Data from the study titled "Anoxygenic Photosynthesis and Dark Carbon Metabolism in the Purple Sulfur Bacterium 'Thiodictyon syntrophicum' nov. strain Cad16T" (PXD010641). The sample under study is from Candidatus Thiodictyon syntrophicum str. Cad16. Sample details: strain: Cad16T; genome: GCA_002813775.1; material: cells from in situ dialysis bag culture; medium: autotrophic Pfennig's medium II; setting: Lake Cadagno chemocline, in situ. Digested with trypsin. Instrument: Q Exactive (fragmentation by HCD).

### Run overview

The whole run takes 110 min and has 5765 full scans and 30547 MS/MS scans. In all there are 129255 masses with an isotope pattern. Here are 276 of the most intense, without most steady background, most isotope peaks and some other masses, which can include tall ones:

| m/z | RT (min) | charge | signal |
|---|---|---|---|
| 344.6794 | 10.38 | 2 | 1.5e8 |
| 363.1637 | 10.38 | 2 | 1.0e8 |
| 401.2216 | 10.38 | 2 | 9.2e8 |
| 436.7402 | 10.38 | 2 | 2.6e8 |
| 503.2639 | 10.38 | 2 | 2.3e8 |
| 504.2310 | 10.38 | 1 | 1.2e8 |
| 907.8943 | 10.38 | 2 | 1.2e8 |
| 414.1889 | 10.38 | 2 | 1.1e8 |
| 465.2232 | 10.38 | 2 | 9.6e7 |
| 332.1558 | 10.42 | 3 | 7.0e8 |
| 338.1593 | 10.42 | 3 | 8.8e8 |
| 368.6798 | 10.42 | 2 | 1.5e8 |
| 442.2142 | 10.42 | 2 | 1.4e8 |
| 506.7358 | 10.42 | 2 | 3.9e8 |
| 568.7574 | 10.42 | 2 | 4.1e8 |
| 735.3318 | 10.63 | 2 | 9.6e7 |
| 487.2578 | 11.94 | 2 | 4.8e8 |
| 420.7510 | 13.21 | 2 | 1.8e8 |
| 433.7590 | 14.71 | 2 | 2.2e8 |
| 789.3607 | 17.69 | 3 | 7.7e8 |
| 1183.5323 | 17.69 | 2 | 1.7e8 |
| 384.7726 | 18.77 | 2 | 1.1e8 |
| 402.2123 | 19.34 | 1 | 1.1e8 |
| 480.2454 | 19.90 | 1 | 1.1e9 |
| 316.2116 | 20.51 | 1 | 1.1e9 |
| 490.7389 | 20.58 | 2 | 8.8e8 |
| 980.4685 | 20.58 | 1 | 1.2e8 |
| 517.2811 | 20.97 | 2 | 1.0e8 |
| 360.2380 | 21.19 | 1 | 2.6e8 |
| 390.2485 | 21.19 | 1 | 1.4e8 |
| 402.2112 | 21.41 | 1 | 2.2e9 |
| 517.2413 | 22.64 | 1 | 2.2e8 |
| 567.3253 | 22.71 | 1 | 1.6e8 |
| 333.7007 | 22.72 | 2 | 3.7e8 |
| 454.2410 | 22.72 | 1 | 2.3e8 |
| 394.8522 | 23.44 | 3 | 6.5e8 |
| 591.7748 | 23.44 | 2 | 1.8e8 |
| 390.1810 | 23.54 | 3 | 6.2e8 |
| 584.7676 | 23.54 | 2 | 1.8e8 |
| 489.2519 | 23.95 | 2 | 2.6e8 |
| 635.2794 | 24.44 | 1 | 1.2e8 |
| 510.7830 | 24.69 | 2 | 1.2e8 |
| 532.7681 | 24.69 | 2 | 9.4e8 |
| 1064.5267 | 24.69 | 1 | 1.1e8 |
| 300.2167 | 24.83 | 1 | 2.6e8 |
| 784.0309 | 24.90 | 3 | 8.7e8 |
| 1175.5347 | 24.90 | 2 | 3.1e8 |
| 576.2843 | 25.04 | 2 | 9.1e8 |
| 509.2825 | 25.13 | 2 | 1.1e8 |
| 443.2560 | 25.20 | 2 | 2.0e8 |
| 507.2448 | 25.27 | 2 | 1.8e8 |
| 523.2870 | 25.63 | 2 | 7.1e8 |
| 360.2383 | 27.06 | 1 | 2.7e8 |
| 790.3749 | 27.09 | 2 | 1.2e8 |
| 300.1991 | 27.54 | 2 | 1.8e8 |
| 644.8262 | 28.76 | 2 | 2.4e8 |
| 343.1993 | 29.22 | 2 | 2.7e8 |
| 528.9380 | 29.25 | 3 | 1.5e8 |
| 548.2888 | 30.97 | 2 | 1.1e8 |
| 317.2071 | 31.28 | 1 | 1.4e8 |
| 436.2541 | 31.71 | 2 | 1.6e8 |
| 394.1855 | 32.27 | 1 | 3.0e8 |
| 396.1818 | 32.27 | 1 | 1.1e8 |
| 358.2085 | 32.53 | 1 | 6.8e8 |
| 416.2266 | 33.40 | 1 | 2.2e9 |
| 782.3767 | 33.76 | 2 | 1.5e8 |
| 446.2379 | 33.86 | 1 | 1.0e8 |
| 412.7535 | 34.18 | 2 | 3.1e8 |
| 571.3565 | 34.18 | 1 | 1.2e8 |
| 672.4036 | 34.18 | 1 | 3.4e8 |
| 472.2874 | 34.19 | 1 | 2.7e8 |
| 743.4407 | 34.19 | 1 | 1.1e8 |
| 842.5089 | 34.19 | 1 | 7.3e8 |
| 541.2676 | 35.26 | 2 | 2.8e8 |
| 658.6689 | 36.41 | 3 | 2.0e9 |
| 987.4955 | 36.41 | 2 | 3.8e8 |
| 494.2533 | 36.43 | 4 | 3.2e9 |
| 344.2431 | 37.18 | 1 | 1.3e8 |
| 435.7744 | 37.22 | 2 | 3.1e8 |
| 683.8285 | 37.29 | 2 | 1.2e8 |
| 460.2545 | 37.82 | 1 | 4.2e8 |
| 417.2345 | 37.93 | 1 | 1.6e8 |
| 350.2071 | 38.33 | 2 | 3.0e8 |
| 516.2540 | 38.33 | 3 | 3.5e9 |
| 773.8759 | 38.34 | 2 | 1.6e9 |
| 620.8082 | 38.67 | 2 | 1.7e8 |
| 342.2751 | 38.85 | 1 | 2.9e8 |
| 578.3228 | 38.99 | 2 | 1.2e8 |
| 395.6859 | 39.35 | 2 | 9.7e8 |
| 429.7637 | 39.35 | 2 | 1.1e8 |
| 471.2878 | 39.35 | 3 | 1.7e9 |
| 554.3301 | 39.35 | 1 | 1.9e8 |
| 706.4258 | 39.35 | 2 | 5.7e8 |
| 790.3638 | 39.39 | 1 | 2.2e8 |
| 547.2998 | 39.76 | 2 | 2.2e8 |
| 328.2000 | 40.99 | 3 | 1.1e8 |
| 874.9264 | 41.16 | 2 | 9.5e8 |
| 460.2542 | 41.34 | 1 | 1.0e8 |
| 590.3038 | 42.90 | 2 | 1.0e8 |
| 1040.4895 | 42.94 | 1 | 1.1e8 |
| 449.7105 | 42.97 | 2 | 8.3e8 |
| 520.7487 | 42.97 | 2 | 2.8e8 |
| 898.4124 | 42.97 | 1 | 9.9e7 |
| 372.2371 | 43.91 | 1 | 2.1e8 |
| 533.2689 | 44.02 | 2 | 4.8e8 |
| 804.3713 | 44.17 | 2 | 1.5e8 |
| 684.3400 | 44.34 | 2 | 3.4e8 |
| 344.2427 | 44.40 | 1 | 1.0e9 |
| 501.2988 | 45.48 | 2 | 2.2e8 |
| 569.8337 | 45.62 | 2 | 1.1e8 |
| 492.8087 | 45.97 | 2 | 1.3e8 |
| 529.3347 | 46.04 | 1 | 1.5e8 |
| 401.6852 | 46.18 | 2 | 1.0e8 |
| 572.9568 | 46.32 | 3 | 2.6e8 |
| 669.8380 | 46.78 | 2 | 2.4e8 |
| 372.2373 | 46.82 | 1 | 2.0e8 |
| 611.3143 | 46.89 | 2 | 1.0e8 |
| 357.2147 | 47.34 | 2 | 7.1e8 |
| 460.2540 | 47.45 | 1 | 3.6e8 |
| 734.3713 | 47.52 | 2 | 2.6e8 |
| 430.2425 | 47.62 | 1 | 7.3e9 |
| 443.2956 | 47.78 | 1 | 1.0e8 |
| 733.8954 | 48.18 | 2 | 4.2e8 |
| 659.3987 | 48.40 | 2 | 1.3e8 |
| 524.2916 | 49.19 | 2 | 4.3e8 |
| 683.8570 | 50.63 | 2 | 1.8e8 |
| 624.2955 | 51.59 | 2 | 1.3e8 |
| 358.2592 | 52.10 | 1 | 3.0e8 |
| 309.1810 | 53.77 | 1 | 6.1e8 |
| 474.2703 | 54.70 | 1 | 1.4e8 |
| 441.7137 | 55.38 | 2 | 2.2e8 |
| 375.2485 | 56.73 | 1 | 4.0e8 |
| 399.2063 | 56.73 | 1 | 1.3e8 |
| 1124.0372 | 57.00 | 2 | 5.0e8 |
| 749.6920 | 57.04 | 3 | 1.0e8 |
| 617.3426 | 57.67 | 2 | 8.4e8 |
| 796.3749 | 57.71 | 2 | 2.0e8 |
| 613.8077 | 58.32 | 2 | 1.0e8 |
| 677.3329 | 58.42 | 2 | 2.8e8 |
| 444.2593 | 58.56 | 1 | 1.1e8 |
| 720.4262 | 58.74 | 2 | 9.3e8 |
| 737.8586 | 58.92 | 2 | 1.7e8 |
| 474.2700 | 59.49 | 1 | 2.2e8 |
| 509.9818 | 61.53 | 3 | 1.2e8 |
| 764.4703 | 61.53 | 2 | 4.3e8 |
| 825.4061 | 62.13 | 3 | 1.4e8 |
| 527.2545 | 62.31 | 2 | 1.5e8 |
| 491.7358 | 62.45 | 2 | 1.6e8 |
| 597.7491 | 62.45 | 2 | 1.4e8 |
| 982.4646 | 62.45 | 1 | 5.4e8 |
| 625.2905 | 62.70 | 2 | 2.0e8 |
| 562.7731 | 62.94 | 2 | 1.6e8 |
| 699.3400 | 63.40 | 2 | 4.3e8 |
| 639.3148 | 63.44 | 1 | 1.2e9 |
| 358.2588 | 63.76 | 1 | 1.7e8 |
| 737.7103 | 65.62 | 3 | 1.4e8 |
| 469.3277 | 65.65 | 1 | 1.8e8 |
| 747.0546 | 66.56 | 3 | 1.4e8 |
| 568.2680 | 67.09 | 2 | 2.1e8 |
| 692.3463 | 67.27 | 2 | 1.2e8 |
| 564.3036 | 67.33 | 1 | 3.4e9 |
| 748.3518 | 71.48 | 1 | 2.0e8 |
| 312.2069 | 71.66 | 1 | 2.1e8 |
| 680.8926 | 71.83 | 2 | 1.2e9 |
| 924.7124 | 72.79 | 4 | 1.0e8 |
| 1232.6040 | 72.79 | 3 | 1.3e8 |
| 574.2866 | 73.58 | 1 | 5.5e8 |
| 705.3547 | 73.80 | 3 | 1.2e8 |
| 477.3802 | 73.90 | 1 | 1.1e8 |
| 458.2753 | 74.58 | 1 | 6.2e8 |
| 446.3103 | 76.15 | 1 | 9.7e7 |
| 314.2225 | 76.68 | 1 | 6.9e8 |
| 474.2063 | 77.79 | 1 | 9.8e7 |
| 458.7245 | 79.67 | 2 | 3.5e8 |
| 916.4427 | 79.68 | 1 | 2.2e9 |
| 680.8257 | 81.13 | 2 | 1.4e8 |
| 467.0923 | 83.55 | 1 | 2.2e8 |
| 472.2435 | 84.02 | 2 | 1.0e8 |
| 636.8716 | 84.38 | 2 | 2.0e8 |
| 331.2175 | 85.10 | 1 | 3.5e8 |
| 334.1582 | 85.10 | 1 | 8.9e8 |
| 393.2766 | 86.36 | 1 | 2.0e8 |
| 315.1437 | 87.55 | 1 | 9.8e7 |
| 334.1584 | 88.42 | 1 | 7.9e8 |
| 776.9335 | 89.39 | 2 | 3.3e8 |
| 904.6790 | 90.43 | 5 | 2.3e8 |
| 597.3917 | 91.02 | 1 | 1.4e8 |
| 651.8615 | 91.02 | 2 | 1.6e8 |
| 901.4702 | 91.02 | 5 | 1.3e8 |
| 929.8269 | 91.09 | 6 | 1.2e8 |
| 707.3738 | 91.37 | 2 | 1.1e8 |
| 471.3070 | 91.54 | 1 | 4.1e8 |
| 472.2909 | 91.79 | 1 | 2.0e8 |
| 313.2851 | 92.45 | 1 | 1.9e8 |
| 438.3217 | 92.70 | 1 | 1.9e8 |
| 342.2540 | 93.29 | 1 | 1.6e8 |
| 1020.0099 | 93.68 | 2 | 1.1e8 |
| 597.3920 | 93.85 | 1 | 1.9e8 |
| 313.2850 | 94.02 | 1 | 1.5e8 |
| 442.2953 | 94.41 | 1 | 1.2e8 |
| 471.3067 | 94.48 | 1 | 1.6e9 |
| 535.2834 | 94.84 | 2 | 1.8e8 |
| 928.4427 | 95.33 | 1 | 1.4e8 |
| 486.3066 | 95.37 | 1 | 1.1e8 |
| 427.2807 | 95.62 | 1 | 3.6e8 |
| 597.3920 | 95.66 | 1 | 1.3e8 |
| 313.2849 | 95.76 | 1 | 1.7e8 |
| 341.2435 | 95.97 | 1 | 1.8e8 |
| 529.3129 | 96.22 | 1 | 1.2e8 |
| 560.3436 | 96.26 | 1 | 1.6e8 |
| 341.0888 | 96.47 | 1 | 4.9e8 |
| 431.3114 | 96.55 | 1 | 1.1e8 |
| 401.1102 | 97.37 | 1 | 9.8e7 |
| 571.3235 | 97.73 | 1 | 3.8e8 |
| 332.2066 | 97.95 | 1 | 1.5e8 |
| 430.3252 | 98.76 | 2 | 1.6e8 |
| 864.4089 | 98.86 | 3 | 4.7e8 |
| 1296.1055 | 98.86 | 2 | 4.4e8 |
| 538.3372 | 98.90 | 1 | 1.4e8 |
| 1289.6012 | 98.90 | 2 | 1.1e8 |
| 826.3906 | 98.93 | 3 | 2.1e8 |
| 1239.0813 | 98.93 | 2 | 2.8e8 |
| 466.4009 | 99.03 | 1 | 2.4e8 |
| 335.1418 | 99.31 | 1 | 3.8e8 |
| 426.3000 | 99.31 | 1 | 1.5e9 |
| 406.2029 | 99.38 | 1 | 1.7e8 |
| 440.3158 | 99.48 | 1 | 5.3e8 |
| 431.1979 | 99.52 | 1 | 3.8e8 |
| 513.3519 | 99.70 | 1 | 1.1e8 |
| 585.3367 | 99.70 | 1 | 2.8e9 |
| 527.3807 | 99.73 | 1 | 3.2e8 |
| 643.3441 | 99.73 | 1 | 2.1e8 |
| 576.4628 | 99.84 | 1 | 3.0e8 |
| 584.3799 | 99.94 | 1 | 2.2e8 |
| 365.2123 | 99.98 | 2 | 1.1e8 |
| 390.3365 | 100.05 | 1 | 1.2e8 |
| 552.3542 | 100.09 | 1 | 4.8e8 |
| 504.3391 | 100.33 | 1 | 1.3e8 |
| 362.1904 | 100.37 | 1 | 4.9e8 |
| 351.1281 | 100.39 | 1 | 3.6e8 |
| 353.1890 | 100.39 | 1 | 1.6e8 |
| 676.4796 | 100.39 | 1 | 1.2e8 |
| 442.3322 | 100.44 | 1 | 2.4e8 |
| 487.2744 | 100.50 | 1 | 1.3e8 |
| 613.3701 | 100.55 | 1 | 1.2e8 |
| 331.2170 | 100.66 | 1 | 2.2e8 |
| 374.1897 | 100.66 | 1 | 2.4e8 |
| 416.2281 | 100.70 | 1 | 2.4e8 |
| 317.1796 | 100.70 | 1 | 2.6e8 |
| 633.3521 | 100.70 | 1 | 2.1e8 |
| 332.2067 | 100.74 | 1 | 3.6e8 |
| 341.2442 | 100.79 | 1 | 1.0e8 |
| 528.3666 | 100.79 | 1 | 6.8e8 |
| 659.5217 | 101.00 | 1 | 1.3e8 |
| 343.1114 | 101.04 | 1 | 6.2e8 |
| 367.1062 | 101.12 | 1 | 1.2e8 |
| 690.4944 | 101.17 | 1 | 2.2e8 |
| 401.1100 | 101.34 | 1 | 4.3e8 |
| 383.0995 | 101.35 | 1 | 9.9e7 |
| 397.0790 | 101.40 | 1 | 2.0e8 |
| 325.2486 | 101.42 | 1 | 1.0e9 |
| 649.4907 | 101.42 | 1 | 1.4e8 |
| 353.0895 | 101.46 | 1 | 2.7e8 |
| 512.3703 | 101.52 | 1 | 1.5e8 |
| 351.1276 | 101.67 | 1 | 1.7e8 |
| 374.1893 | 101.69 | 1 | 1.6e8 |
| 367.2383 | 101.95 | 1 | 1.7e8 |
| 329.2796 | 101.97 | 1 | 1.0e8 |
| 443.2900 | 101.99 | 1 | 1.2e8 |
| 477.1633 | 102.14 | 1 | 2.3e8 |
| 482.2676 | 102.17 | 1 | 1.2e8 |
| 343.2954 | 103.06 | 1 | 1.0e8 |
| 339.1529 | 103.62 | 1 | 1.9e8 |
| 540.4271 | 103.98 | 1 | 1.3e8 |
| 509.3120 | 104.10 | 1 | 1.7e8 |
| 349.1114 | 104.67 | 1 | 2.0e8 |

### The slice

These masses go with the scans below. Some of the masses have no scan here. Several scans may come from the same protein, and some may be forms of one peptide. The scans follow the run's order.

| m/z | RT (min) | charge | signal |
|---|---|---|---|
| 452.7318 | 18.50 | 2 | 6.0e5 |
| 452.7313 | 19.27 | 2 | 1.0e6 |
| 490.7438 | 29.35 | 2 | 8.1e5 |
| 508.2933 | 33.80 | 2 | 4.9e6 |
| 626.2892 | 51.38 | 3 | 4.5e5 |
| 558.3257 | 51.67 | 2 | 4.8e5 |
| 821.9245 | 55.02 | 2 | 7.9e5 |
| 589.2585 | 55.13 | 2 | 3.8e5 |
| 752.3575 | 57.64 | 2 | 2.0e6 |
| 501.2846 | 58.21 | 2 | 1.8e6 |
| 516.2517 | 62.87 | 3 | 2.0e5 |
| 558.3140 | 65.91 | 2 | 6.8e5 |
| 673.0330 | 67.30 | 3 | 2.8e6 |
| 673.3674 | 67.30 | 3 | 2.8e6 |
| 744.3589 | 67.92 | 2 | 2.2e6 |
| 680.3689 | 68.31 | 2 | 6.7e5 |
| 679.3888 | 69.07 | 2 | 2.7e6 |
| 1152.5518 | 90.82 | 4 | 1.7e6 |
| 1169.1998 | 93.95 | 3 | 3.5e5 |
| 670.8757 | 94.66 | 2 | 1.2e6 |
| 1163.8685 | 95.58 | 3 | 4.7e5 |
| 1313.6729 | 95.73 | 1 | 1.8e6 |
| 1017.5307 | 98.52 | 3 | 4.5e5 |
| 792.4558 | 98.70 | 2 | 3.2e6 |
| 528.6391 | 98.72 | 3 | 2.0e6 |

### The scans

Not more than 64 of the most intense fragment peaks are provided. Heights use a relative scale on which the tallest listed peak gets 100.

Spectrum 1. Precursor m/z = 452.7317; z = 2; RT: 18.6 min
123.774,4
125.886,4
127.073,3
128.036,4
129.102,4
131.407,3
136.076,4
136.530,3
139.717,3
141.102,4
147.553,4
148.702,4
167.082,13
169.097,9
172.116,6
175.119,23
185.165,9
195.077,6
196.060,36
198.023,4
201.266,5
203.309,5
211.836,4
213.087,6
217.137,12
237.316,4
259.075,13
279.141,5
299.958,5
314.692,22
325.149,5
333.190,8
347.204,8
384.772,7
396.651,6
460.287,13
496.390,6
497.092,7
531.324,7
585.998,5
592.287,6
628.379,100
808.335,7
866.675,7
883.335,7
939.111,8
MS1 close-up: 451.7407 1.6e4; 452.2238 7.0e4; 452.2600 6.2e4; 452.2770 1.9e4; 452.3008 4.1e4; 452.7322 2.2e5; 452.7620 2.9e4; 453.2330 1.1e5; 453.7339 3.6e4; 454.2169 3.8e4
Top hit: EM(ox)PALTAR
Probability correct: 99%
From: Ni/Fe hydrogenase subunit alpha (THSYN_09530, A0A2K8U6F4, Candidatus Thiodictyon)
Peak annotations: int. PA-CO = 141.102; int. PA = 169.097; y1 = 175.119; b2-CH4SO = 213.087; b2-H2O = 259.075; y6^2 = 314.692; y3 = 347.204; y4 = 460.287; y5 = 531.324; y6 = 628.379

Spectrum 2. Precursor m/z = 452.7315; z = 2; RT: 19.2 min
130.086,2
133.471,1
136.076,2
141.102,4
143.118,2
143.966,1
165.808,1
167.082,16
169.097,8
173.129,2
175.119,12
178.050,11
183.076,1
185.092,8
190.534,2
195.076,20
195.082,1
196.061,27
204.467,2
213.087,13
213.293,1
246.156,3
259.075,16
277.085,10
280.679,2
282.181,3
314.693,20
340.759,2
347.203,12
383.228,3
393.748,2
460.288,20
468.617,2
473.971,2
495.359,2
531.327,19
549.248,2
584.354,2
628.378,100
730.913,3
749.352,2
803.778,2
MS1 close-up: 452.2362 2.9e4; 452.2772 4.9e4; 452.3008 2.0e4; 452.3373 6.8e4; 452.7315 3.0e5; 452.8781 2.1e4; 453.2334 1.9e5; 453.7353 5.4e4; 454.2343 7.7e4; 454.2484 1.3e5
Same precursor as scan 1. Recurring here: that scan's y1, y3, y4, y5, y6 and y6^2.
Top hit: EM(ox)PALTAR
Probability correct: 99%
From: Ni/Fe hydrogenase subunit alpha (THSYN_09530, A0A2K8U6F4, Candidatus Thiodictyon)
Peak annotations: int. PA-CO = 141.102; int. PA = 169.097; y1 = 175.119; b2-CH4SO = 213.087; y2 = 246.156; b2-H2O = 259.075; b2 = 277.085; int. PAL = 282.181; y6^2 = 314.693; y3 = 347.203; int. PALT = 383.228; y4 = 460.288; y5 = 531.327; y6 = 628.378

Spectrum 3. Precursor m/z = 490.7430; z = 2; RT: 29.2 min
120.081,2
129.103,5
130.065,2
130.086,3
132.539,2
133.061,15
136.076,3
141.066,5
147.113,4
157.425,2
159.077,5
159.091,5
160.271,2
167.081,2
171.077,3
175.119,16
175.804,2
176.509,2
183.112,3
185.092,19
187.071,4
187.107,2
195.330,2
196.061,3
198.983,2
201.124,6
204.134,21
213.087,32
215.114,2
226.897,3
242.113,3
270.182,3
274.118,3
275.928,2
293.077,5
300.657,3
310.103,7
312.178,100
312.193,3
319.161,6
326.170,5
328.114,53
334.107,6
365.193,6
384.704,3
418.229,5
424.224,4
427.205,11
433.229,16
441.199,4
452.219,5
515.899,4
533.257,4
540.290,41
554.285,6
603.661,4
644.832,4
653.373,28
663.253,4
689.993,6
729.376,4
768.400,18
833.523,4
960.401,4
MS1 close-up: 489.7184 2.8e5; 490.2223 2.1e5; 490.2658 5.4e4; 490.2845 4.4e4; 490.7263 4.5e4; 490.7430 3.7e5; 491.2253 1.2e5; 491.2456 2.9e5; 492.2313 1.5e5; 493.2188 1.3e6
Top hit: DPDILDHR
Probability correct: 99%
From: Ni/Fe hydrogenase subunit alpha (THSYN_09530, A0A2K8U6F4, Candidatus Thiodictyon)
Peak annotations: y1 = 175.119; a2 = 185.092; b2 = 213.087; b3-H2O = 310.103; y2 = 312.178; int. PDI = 326.170; b3 = 328.114; y6^2 = 384.704; y7-H2O^2 = 424.224; y3 = 427.205; y7^2 = 433.229; b4 = 441.199; y4 = 540.290; b5 = 554.285; y5 = 653.373; y6 = 768.400

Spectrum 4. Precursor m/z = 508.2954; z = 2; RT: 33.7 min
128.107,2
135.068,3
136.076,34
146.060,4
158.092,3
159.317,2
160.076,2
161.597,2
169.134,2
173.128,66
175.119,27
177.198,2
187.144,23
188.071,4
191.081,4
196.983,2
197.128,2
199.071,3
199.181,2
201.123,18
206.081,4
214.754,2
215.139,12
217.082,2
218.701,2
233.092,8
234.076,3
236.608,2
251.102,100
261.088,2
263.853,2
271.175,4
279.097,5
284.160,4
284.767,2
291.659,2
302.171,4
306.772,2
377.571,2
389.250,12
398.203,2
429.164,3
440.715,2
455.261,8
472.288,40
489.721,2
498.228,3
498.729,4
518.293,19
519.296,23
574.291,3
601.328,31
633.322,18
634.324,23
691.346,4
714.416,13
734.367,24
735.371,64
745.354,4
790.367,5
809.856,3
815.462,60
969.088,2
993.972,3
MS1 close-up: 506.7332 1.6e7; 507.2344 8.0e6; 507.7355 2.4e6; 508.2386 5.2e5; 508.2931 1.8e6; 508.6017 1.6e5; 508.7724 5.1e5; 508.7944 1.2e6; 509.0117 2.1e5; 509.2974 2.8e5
Top hit: TVTIEPVTR
Probability correct: 99%
From: Ni/Fe hydrogenase subunit alpha (THSYN_09530, A0A2K8U6F4, Candidatus Thiodictyon)
Peak annotations: y1-NH3 = 158.092; a2 = 173.128; y1 = 175.119; b2 = 201.123; b3-H2O = 284.160; b3 = 302.171; y4-NH3 = 455.261; y4 = 472.288; y5 = 601.328; y6 = 714.416; y7 = 815.462
Further peaks fit a co-eluting peptide: DYTDETLR (2+), giving b2 = 279.097; y3 = 389.250; y4 = 518.293; y5 = 633.322; y6 = 734.367

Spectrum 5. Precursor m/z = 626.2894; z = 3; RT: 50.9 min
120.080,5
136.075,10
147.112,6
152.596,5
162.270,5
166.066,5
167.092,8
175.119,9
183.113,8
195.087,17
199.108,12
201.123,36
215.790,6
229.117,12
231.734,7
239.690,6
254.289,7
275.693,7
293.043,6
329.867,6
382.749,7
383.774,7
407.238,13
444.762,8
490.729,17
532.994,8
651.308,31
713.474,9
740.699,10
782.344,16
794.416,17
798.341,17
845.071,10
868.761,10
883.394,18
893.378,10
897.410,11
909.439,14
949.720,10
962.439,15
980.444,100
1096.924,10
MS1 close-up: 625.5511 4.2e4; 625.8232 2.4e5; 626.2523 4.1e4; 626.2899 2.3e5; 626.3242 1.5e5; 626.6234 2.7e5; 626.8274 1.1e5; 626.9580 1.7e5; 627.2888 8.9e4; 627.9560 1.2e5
Top hit: GHIVEDM(ox)VPTWEYER
Probability correct: 99%
From: Ni/Fe hydrogenase subunit alpha (THSYN_09530, A0A2K8U6F4, Candidatus Thiodictyon)
Peak annotations: Imm-Y = 136.075; a2 = 167.092; y1 = 175.119; b2 = 195.087; int. PT = 199.108; int. VE-CO = 201.123; int. VE = 229.117; b4 = 407.238; y7^2 = 490.729; b6 = 651.308; y5 = 782.344; b7 = 798.341; y6 = 883.394; b8 = 897.410; y7-H2O = 962.439; y7 = 980.444

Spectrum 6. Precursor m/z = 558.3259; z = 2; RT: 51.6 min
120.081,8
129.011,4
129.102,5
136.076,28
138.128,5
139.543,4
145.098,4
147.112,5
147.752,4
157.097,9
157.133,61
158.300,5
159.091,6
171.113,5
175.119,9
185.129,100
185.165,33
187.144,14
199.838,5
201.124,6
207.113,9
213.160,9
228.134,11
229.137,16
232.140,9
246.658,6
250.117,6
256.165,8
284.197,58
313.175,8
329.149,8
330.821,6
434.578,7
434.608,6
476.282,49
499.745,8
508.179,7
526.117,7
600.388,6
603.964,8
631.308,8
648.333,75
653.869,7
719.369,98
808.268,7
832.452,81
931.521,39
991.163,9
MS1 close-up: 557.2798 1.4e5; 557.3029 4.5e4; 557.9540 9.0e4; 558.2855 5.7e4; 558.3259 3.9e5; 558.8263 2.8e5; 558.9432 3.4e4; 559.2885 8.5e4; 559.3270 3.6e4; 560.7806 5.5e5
Top hit: ALVLAGDTSLR
Probability correct: 99%
From: 3-oxoacyl-ACP synthase (THSYN_22960, A0A2K8UDD0, Candidatus Thiodictyon)
Peak annotations: a2 = 157.133; y1 = 175.119; b2 = 185.129; int. LV-CO = 185.165; int. SL = 201.124; int. LV = 213.160; b3 = 284.197; y4 = 476.282; y6-NH3 = 631.308; y6 = 648.333; y7 = 719.369; y8 = 832.452; y9 = 931.521

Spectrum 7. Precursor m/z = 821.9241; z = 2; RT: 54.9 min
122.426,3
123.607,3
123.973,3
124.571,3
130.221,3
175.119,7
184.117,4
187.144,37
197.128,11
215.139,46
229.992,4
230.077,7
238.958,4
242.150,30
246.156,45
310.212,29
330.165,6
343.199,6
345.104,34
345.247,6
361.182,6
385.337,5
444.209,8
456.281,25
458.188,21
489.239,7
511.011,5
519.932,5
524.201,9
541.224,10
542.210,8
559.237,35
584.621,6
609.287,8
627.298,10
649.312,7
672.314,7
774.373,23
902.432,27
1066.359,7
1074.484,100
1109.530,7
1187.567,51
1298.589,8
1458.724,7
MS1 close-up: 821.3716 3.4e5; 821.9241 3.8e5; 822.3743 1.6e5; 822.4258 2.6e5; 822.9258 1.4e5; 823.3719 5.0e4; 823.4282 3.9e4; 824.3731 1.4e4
Top hit: ITLQLGDQGEVQDAR
Probability correct: 99%
From: Ni/Fe hydrogenase subunit alpha (THSYN_09530, A0A2K8U6F4, Candidatus Thiodictyon)
Peak annotations: y1 = 175.119; a2 = 187.144; b2-H2O = 197.128; b2 = 215.139; int. LQ = 242.150; y2 = 246.156; b3-H2O = 310.212; int. TLQ = 343.199; y3 = 361.182; b4 = 456.281; y4 = 489.239; y12-H2O^2 = 649.312; y7 = 774.373; y8 = 902.432; y10 = 1074.484; y11 = 1187.567; y12-NH3 = 1298.589

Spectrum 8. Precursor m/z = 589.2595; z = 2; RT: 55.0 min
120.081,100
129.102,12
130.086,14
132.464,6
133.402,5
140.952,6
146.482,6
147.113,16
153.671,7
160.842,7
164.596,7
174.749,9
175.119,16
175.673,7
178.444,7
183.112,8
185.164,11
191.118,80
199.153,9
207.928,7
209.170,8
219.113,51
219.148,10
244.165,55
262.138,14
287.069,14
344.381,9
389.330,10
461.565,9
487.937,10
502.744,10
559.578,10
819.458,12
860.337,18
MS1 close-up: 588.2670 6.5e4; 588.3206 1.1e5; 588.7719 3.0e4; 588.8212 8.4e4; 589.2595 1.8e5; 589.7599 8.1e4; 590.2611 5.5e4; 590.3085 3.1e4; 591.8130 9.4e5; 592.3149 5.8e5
Top hit: unidentified

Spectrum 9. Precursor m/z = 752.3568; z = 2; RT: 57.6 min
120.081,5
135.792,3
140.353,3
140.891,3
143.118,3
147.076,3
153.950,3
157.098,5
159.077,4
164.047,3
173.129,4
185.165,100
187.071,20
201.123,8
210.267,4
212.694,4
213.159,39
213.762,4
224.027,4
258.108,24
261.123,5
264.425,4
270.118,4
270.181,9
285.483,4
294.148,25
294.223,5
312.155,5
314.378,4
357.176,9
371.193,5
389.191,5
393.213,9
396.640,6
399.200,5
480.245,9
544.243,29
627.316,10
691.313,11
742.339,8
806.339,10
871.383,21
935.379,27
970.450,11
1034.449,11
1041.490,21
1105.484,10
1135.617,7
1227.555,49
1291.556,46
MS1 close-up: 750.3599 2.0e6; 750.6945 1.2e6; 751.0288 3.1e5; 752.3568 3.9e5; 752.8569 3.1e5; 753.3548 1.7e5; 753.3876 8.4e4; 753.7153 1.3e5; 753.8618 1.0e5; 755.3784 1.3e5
Top hit: LVGEAVEDFSYM(ox)K
Probability correct: 99%
From: Ni/Fe hydrogenase subunit alpha (THSYN_09530, A0A2K8U6F4, Candidatus Thiodictyon)
Peak annotations: Imm-F = 120.081; int. VG = 157.098; int. GE-CO = 159.077; a2 = 185.165; int. GE = 187.071; b2 = 213.159; int. GEA = 258.108; b3 = 270.181; y2 = 294.148; int. VGEA = 357.176; y3-CH4SO = 393.213; y4-CH4SO = 480.245; y4 = 544.243; y5-CH4SO = 627.316; y5 = 691.313; y6-CH4SO = 742.339; y6 = 806.339; y7-CH4SO = 871.383; y7 = 935.379; y8-CH4SO = 970.450; y8 = 1034.449; y9-CH4SO = 1041.490; y9 = 1105.484; y11-CH4SO = 1227.555; y11 = 1291.556

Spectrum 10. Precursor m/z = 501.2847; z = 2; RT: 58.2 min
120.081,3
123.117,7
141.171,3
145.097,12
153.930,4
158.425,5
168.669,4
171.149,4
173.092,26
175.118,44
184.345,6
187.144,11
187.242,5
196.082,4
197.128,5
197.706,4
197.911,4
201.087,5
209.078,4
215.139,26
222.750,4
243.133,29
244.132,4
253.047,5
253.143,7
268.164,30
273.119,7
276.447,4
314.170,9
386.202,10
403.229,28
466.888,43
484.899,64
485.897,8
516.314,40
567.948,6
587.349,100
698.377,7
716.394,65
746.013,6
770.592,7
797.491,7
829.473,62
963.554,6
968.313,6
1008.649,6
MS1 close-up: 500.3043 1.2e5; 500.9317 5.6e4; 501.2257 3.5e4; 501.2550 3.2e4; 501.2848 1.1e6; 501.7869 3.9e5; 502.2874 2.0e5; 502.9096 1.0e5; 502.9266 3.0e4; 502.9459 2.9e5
Top hit: ATLEAILDR
Probability correct: 99%
From: Phospho-2-dehydro-3-deoxyheptonate aldolase (THSYN_08210, A0A2K8U5T4, Candidatus Thiodictyon)
Peak annotations: a2 = 145.097; b2 = 173.092; y1 = 175.118; int. TL-CO = 187.144; int. TL-H2O = 197.128; int. EA = 201.087; int. TL = 215.139; int. LE = 243.133; b3-H2O = 268.164; y2-NH3 = 273.119; int. LEA = 314.170; y3-NH3 = 386.202; y3 = 403.229; y4 = 516.314; y5 = 587.349; y6-H2O = 698.377; y6 = 716.394; y7 = 829.473

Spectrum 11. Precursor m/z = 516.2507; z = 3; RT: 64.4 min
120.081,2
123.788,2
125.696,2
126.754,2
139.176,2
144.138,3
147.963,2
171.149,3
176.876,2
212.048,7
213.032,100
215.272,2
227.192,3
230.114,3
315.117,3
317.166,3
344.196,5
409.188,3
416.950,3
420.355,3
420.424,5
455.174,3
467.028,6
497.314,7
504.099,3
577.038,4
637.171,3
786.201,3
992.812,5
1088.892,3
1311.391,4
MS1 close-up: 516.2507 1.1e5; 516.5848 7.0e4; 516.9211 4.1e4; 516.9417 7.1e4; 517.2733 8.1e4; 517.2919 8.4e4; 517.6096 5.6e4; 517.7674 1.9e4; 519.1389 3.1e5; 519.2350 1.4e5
Top hit: unidentified

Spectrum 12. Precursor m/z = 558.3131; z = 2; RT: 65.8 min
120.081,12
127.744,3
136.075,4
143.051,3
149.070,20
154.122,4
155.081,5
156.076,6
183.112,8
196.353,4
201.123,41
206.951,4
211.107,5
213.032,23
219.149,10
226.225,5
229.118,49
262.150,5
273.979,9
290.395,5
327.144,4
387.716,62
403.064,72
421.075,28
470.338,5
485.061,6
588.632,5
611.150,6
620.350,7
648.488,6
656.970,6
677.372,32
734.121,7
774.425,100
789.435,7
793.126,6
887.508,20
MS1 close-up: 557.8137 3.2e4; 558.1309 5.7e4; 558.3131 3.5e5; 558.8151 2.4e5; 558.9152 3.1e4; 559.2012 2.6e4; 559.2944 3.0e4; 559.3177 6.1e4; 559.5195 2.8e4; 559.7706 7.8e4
Top hit: EVLPGFQIGR
Probability correct: 85%
From: Methyltransferase FkbM domain-containing protein (THSYN_24950, A0A2K8UE88, Candidatus Thiodictyon)
Peak annotations: Imm-F = 120.081; int. PG = 155.081; a2 = 201.123; b2-H2O = 211.107; b2 = 229.118; y7^2 = 387.716; y5 = 620.350; y6 = 677.372; y7 = 774.425; y8 = 887.508

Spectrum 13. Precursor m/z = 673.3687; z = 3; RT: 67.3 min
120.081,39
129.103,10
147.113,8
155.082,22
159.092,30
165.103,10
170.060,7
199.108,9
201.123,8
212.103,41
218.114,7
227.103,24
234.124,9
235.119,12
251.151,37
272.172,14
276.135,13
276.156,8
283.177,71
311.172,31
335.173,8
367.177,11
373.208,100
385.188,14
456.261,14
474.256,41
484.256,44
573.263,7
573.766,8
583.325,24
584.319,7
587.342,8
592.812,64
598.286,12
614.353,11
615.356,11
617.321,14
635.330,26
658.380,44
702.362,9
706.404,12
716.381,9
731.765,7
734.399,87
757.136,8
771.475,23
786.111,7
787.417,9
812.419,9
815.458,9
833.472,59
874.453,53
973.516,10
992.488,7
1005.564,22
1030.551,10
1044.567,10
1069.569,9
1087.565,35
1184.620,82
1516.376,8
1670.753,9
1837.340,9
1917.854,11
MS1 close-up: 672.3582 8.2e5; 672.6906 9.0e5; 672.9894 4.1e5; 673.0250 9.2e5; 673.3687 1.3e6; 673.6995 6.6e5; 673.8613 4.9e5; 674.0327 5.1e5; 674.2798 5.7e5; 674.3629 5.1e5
Top hit: IHPTWVVPGGVSEALTPEK picked at isotope +1
Probability correct: 90%
From: Ni/Fe hydrogenase subunit alpha (THSYN_09530, A0A2K8U6F4, Candidatus Thiodictyon)
Peak annotations: y1-H2O = 129.103; y1 = 147.113; int. PG = 155.082; Imm-W = 159.092; int. PT = 199.108; int. PGG = 212.103; int. PE = 227.103; int. HP = 235.119; b2 = 251.151; y2 = 276.156; int. VPGG = 311.172; int. PTW-H2O = 367.177; y3 = 373.208; int. PTW = 385.188; y4 = 474.256; int. PTWV = 484.256; int. PTWVV = 583.325; y5 = 587.342; y12^2 = 592.812; b5-H2O = 617.321; b5 = 635.330; y6 = 658.380; a6 = 706.404; b6 = 734.399; y7 = 787.417; b7-H2O = 815.458; b7 = 833.472; y8 = 874.453; y9 = 973.516; y10 = 1030.551; b10 = 1044.567; y11 = 1087.565; y12 = 1184.620

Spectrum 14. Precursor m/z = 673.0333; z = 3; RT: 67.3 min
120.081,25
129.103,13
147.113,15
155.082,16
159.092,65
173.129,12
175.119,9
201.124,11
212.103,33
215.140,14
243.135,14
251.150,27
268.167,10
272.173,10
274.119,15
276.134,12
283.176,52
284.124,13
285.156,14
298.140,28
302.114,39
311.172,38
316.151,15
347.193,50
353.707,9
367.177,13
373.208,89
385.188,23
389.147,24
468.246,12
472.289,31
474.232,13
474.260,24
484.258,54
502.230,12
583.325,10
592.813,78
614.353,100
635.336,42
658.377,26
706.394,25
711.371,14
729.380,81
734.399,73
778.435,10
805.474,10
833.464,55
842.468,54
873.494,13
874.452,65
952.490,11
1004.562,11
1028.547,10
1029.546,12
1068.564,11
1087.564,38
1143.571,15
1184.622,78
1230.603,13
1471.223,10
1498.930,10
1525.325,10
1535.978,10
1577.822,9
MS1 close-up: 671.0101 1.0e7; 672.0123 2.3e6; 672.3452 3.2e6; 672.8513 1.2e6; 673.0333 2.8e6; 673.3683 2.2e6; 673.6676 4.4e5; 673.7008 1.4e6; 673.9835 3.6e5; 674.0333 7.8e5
Top hit: IHPTWVVPGGVSEALTPEK
Probability correct: 99%
From: Ni/Fe hydrogenase subunit alpha (THSYN_09530, A0A2K8U6F4, Candidatus Thiodictyon)
Peak annotations: y1-H2O = 129.103; y1 = 147.113; Imm-W = 159.092; int. PGG = 212.103; b2 = 251.150; int. VSE-H2O = 298.140; int. VPGG = 311.172; int. VSE = 316.151; int. PTW-H2O = 367.177; y3 = 373.208; int. PTW = 385.188; y4 = 474.260; int. PTWV = 484.258; int. PTWVV = 583.325; y12^2 = 592.813; b5 = 635.336; y6 = 658.377; b6 = 734.399; a7 = 805.474; b7 = 833.464; y8 = 874.452; y11 = 1087.564; y12 = 1184.622

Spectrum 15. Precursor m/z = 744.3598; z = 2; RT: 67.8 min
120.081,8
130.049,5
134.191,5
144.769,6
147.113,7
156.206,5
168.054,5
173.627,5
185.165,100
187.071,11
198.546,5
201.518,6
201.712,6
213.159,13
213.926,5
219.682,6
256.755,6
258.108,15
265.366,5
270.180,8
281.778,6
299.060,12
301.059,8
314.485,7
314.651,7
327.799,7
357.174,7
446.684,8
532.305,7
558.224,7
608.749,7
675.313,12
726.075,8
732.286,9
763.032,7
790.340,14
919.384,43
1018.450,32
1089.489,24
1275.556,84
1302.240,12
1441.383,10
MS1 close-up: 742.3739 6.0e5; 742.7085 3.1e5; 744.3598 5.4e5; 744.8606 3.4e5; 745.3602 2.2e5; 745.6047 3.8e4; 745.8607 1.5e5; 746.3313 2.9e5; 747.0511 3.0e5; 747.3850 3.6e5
Against scan 9, the neutral mass is about 15.99 Da lighter. Recurring here: that scan's b2 and b3. Moved by the same mass: scan 9's y5 to 675.313, y6 to 790.340, y7 to 919.384, y8 to 1018.450, y9 to 1089.489.
Top hit: LVGEAVEDFSYMK
Probability correct: 99%
From: Ni/Fe hydrogenase subunit alpha (THSYN_09530, A0A2K8U6F4, Candidatus Thiodictyon)
Peak annotations: Imm-F = 120.081; y1 = 147.113; a2 = 185.165; int. GE = 187.071; b2 = 213.159; int. GEA = 258.108; b3 = 270.180; int. VGEA = 357.174; y5 = 675.313; y6 = 790.340; y7 = 919.384; y8 = 1018.450; y9 = 1089.489; y11 = 1275.556

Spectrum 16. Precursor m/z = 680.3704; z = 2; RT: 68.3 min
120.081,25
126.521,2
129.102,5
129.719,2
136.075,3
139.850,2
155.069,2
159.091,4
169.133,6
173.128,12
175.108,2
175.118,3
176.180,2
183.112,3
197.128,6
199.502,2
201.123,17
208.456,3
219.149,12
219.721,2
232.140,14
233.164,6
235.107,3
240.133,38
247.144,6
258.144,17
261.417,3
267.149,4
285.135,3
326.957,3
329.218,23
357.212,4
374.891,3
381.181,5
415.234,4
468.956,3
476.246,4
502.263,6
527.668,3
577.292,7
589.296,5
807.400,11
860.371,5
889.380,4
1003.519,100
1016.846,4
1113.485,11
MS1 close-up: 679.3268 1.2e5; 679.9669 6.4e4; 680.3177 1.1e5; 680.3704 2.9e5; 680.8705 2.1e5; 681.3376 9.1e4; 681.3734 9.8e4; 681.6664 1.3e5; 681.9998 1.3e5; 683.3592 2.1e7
Top hit: VTGVPVAFIEDGR
Probability correct: 99%
From: Peptidase A2A (THSYN_24155, A0A2K8UDV3, Candidatus Thiodictyon)
Peak annotations: Imm-F = 120.081; int. VP-CO = 169.133; a2 = 173.128; y1 = 175.118; b2-H2O = 183.112; int. VP = 197.128; b2 = 201.123; y2 = 232.140; b3-H2O = 240.133; b3 = 258.144; a4 = 329.218; b4 = 357.212; int. PVAF = 415.234; y9^2 = 502.263; y5 = 589.296; y7 = 807.400; y9 = 1003.519

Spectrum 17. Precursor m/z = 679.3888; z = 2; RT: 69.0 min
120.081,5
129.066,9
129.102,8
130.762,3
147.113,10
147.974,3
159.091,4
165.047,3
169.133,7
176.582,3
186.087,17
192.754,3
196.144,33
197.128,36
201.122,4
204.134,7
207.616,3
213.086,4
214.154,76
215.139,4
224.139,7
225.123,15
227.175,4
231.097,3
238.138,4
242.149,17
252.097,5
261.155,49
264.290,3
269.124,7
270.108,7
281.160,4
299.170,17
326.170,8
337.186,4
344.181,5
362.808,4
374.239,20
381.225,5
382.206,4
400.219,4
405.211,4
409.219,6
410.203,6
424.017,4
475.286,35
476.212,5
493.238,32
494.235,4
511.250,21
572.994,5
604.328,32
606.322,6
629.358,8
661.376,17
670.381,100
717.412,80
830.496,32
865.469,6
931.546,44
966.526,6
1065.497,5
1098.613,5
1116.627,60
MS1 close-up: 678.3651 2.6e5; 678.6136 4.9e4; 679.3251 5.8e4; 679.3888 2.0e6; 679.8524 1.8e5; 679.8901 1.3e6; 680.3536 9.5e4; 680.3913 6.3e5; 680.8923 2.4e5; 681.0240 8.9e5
Top hit: QIGQTIIETLGGK
Probability correct: 99%
From: Ni/Fe hydrogenase subunit alpha (THSYN_09530, A0A2K8U6F4, Candidatus Thiodictyon)
Peak annotations: y1-H2O = 129.102; y1 = 147.113; int. GQ = 186.087; int. TI-H2O = 197.128; y2 = 204.134; int. ET-H2O = 213.086; a2 = 214.154; int. TI = 215.139; b2-H2O = 224.139; b2-NH3 = 225.123; int. II = 227.175; int. ET = 231.097; b2 = 242.149; y3 = 261.155; b3-H2O = 281.160; b3 = 299.170; int. IET-H2O = 326.170; int. IET = 344.181; y4 = 374.239; int. IGQT = 400.219; b4-H2O = 409.219; b4-NH3 = 410.203; y5 = 475.286; b5-NH3 = 511.250; y6 = 604.328; prec-H2O^2 = 670.381; y7 = 717.412; y8 = 830.496; b8-H2O = 865.469; y9 = 931.546; b9-H2O = 966.526; y11-H2O = 1098.613; y11 = 1116.627

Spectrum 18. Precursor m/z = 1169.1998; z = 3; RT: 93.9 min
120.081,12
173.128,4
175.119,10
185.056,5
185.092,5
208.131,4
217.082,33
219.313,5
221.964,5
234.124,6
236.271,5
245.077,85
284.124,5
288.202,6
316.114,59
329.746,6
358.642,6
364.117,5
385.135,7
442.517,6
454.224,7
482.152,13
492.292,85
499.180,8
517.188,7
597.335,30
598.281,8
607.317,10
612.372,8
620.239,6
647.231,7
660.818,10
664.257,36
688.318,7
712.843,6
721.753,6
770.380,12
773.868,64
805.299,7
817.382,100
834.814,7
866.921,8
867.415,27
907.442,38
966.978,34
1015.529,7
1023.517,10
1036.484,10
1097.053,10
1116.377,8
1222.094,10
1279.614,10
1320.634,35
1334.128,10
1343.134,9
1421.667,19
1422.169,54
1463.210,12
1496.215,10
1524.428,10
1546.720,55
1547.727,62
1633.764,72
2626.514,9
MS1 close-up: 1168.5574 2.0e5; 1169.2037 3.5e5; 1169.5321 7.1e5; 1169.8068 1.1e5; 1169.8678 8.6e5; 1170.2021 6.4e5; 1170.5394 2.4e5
Top hit: DEASNFGTQDTM(ox)FLSLVSPEGNLEHYDGFLR
Probability correct: 99%
From: Ni/Fe hydrogenase subunit alpha (THSYN_09530, A0A2K8U6F4, Candidatus Thiodictyon)
Peak annotations: Imm-F = 120.081; y1 = 175.119; int. SP = 185.092; a2 = 217.082; b2 = 245.077; int. PEG = 284.124; y2 = 288.202; b3 = 316.114; int. DTM(ox) = 364.117; b4-H2O = 385.135; y7^2 = 454.224; y4 = 492.292; b5-H2O = 499.180; b5 = 517.188; y5 = 607.317; b6-NH3 = 647.231; y11^2 = 660.818; b6 = 664.257; y6 = 770.380; y13^2 = 773.868; b8-NH3 = 805.299; y14^2 = 817.382; y15^2 = 866.921; y7 = 907.442; y17^2 = 966.978; y18^2 = 1023.517; y8 = 1036.484; y19^2 = 1097.053; y11 = 1320.634; y23-NH3^2 = 1334.128; y25^2 = 1421.667; y25^2 13C = 1422.169; y13 = 1546.720; y13 13C = 1547.727; y14 = 1633.764

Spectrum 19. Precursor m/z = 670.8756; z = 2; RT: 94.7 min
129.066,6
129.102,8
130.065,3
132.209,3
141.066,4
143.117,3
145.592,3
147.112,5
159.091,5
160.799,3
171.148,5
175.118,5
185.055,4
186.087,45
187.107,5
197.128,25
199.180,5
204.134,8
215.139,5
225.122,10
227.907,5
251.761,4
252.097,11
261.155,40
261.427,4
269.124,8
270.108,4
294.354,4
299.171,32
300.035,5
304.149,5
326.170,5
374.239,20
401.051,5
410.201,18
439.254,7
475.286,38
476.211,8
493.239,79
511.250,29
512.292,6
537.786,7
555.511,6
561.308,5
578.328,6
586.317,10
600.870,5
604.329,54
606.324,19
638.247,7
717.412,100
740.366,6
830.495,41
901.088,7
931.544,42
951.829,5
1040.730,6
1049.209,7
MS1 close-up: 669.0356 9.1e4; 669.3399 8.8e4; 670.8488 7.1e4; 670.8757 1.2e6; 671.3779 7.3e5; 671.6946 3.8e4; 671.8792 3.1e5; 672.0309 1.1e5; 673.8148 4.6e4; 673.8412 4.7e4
Relative to scan 17, the neutral mass is about 17.03 Da lighter. The peaks in common include that scan's y2, y3, y4, y5, y6, y7, y8 and y9. Shifted by that mass: scan 17's b2 to 225.122.
Top hit: (pyro)-QIGQTIIETLGGK
Probability correct: 99%
From: Ni/Fe hydrogenase subunit alpha (THSYN_09530, A0A2K8U6F4, Candidatus Thiodictyon)
Peak annotations: y1-H2O = 129.102; y1 = 147.112; int. GQ = 186.087; y2-NH3 = 187.107; a2 = 197.128; y2 = 204.134; int. TI = 215.139; b2 = 225.122; y3 = 261.155; int. IGQ = 299.171; y4 = 374.239; b4 = 410.201; y5 = 475.286; b5-H2O = 493.239; b5 = 511.250; y6-H2O = 586.317; y6 = 604.329; b6-H2O = 606.324; y7 = 717.412; y8 = 830.495; y9 = 931.544

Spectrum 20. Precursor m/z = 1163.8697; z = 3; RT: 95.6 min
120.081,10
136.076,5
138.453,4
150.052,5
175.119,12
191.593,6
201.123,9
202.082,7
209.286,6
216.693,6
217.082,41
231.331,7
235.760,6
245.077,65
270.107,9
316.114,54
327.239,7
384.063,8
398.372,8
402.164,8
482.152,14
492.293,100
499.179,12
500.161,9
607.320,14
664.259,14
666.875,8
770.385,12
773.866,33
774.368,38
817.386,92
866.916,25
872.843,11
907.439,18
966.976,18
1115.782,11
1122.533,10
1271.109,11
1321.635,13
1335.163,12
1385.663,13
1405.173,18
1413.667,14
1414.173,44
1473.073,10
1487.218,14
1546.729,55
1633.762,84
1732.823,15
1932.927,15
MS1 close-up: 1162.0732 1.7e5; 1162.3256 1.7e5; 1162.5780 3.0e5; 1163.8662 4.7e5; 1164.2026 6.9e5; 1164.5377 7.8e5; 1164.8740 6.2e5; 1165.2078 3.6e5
Against scan 18, the neutral mass is about 15.99 Da lighter. The peaks in common include that scan's y6, y7, y13, y13^2, y14, y14^2, y15^2 and y17^2. Moved by the same mass, divided by the ion's charge: that scan's y25^2 to 1413.667.
Top hit: DEASNFGTQDTMFLSLVSPEGNLEHYDGFLR
Probability correct: 90%
From: Ni/Fe hydrogenase subunit alpha (THSYN_09530, A0A2K8U6F4, Candidatus Thiodictyon)
Peak annotations: Imm-F = 120.081; Imm-Y = 136.076; y1 = 175.119; int. LS = 201.123; int. SN = 202.082; a2 = 217.082; b2 = 245.077; b3 = 316.114; int. EASN = 402.164; y4 = 492.293; b5-H2O = 499.179; b5-NH3 = 500.161; y5 = 607.320; b6 = 664.259; y6 = 770.385; y13^2 = 773.866; y13^2 13C = 774.368; y14^2 = 817.386; y15^2 = 866.916; y7 = 907.439; y17^2 = 966.976; y25-NH3^2 = 1405.173; y25^2 = 1413.667; y25^2 13C = 1414.173; y26^2 = 1487.218; y13 = 1546.729; y14 = 1633.762; y15 = 1732.823; y17 = 1932.927

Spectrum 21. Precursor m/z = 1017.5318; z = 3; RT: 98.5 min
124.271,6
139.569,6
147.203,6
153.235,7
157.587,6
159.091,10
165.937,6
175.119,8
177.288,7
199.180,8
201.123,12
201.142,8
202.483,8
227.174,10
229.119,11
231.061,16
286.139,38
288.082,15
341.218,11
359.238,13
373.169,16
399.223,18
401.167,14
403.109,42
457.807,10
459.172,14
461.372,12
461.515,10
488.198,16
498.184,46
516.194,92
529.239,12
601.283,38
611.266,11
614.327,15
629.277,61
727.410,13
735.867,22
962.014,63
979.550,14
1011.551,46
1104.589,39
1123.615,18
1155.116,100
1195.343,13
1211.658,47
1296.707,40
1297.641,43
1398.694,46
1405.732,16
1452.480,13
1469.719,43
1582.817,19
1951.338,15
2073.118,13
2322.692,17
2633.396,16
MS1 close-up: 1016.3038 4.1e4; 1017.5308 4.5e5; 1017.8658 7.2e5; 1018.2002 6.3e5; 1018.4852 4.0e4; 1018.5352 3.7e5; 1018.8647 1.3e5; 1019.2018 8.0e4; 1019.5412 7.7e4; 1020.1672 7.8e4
Top hit: IDDDGLITWVNLIIATGHNNLAM(ox)NAAIR
Probability correct: 99%
From: Ni/Fe hydrogenase subunit alpha (THSYN_09530, A0A2K8U6F4, Candidatus Thiodictyon)
Peak annotations: Imm-W = 159.091; y1 = 175.119; int. LI-CO = 199.180; a2 = 201.123; int. LI = 227.174; b2 = 229.119; int. DD = 231.061; int. DGL = 286.139; int. DDG = 288.082; int. NLI = 341.218; y3 = 359.238; int. DGLI = 399.223; int. DDGL = 401.167; int. DDDG = 403.109; b4 = 459.172; a5 = 488.198; b5-H2O = 498.184; b5 = 516.194; a6 = 601.283; b6-H2O = 611.266; b6 = 629.277; y18^2 = 962.014; y19-CH4SO^2 = 979.550; y19^2 = 1011.551; y20^2 = 1104.589; y21^2 = 1155.116; y22^2 = 1211.658; y24^2 = 1296.707; y12 = 1297.641; y13 = 1398.694; y14-CH4SO = 1405.732; y14 = 1469.719; y15 = 1582.817

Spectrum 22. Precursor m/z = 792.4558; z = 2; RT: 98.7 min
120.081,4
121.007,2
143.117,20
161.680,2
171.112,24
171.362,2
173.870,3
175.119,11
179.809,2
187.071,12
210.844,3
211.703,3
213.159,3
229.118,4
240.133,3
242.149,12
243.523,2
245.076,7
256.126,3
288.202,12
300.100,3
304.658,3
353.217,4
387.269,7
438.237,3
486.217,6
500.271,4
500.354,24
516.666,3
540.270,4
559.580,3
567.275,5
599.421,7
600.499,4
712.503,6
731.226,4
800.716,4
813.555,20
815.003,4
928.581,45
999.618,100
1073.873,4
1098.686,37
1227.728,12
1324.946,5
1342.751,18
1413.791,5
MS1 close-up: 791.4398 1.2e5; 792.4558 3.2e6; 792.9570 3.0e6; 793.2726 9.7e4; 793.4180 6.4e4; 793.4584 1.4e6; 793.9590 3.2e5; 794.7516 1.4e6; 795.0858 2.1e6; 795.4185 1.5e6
Top hit: GLADEVADTLVLVIR
Probability correct: 99%
From: Phospho-2-dehydro-3-deoxyheptonate aldolase (THSYN_08210, A0A2K8U5T4, Candidatus Thiodictyon)
Peak annotations: a2 = 143.117; b2 = 171.112; y1 = 175.119; int. AD = 187.071; int. LV = 213.159; int. EV = 229.118; b3 = 242.149; int. DE = 245.076; y2 = 288.202; y3 = 387.269; b5 = 486.217; y4 = 500.354; b6-H2O = 567.275; y5 = 599.421; y6 = 712.503; y7 = 813.555; y8 = 928.581; y9 = 999.618; y10 = 1098.686; y11 = 1227.728; y12 = 1342.751; y13 = 1413.791

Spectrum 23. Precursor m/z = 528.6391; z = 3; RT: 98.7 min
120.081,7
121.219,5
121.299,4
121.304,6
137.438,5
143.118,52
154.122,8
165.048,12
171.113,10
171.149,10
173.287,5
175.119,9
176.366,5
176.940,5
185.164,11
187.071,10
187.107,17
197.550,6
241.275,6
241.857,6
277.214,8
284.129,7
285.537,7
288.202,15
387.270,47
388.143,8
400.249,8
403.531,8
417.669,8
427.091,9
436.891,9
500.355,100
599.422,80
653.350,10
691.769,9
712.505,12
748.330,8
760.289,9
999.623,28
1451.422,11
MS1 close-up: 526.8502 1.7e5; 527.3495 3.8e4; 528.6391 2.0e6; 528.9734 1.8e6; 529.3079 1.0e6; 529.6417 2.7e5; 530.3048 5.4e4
The same neutral mass as scan 22, at another charge and at about the same time. The peaks in common include that scan's b2, y1, y2, y3, y4, y5, y6 and y9.
Top hit: GLADEVADTLVLVIR
Probability correct: 99%
From: Phospho-2-dehydro-3-deoxyheptonate aldolase (THSYN_08210, A0A2K8U5T4, Candidatus Thiodictyon)
Peak annotations: a2 = 143.118; b2 = 171.113; y1 = 175.119; int. AD = 187.071; y2 = 288.202; y3 = 387.270; y4 = 500.355; y5 = 599.422; y6 = 712.505; y9 = 999.623

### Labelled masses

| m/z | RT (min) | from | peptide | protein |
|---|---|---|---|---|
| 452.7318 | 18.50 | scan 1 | EM(ox)PALTAR | Ni/Fe hydrogenase subunit alpha (A0A2K8U6F4) |
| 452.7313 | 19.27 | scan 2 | EM(ox)PALTAR | Ni/Fe hydrogenase subunit alpha (A0A2K8U6F4) |
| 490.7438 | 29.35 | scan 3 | DPDILDHR | Ni/Fe hydrogenase subunit alpha (A0A2K8U6F4) |
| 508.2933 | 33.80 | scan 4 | TVTIEPVTR | Ni/Fe hydrogenase subunit alpha (A0A2K8U6F4) |
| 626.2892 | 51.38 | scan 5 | GHIVEDM(ox)VPTWEYER | Ni/Fe hydrogenase subunit alpha (A0A2K8U6F4) |
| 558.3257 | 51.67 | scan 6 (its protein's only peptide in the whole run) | ALVLAGDTSLR | 3-oxoacyl-ACP synthase (A0A2K8UDD0) (rests on one peptide) |
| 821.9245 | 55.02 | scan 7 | ITLQLGDQGEVQDAR | Ni/Fe hydrogenase subunit alpha (A0A2K8U6F4) |
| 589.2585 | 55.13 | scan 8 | unassigned | - |
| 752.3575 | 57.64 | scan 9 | LVGEAVEDFSYM(ox)K | Ni/Fe hydrogenase subunit alpha (A0A2K8U6F4) |
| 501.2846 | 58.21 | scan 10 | ATLEAILDR | Phospho-2-dehydro-3-deoxyheptonate aldolase (A0A2K8U5T4) |
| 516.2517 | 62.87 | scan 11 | unassigned | - |
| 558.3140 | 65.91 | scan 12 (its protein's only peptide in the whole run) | EVLPGFQIGR | Methyltransferase FkbM domain-containing protein (A0A2K8UE88) (rests on one peptide) |
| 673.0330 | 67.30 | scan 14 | IHPTWVVPGGVSEALTPEK | Ni/Fe hydrogenase subunit alpha (A0A2K8U6F4) |
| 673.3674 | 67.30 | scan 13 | IHPTWVVPGGVSEALTPEK picked at isotope +1 | Ni/Fe hydrogenase subunit alpha (A0A2K8U6F4) |
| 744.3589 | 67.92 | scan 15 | LVGEAVEDFSYMK | Ni/Fe hydrogenase subunit alpha (A0A2K8U6F4) |
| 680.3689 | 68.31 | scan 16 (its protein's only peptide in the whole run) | VTGVPVAFIEDGR | Peptidase A2A (A0A2K8UDV3) (rests on one peptide) |
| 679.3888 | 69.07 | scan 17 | QIGQTIIETLGGK | Ni/Fe hydrogenase subunit alpha (A0A2K8U6F4) |
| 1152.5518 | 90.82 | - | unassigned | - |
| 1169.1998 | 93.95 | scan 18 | DEASNFGTQDTM(ox)FLSLVSPEGNLEHYDGFLR | Ni/Fe hydrogenase subunit alpha (A0A2K8U6F4) |
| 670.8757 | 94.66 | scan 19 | (pyro)-QIGQTIIETLGGK | Ni/Fe hydrogenase subunit alpha (A0A2K8U6F4) |
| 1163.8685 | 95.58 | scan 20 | DEASNFGTQDTMFLSLVSPEGNLEHYDGFLR | Ni/Fe hydrogenase subunit alpha (A0A2K8U6F4) |
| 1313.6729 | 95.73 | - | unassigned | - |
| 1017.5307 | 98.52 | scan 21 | IDDDGLITWVNLIIATGHNNLAM(ox)NAAIR | Ni/Fe hydrogenase subunit alpha (A0A2K8U6F4) |
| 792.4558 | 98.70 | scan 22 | GLADEVADTLVLVIR | Phospho-2-dehydro-3-deoxyheptonate aldolase (A0A2K8U5T4) |
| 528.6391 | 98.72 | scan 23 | GLADEVADTLVLVIR | Phospho-2-dehydro-3-deoxyheptonate aldolase (A0A2K8U5T4) |

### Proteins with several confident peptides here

- Scans 1, 2, 3, 4, 5, 7, 9, 13, 14, 15, 17, 18, 19, 20 and 21: 10 peptides of Ni/Fe hydrogenase subunit alpha (THSYN_09530, A0A2K8U6F4, Candidatus Thiodictyon). These scans cover residues 4-12, 19-33, 53-60, 149-161, 163-181, 212-242, 248-275, 351-358 and 387-414 of its 475 residues.
- Scans 10, 22 and 23: 2 peptides of Phospho-2-dehydro-3-deoxyheptonate aldolase (THSYN_08210, A0A2K8U5T4, Candidatus Thiodictyon). These scans cover residues 40-48 and 77-91 of its 356 residues.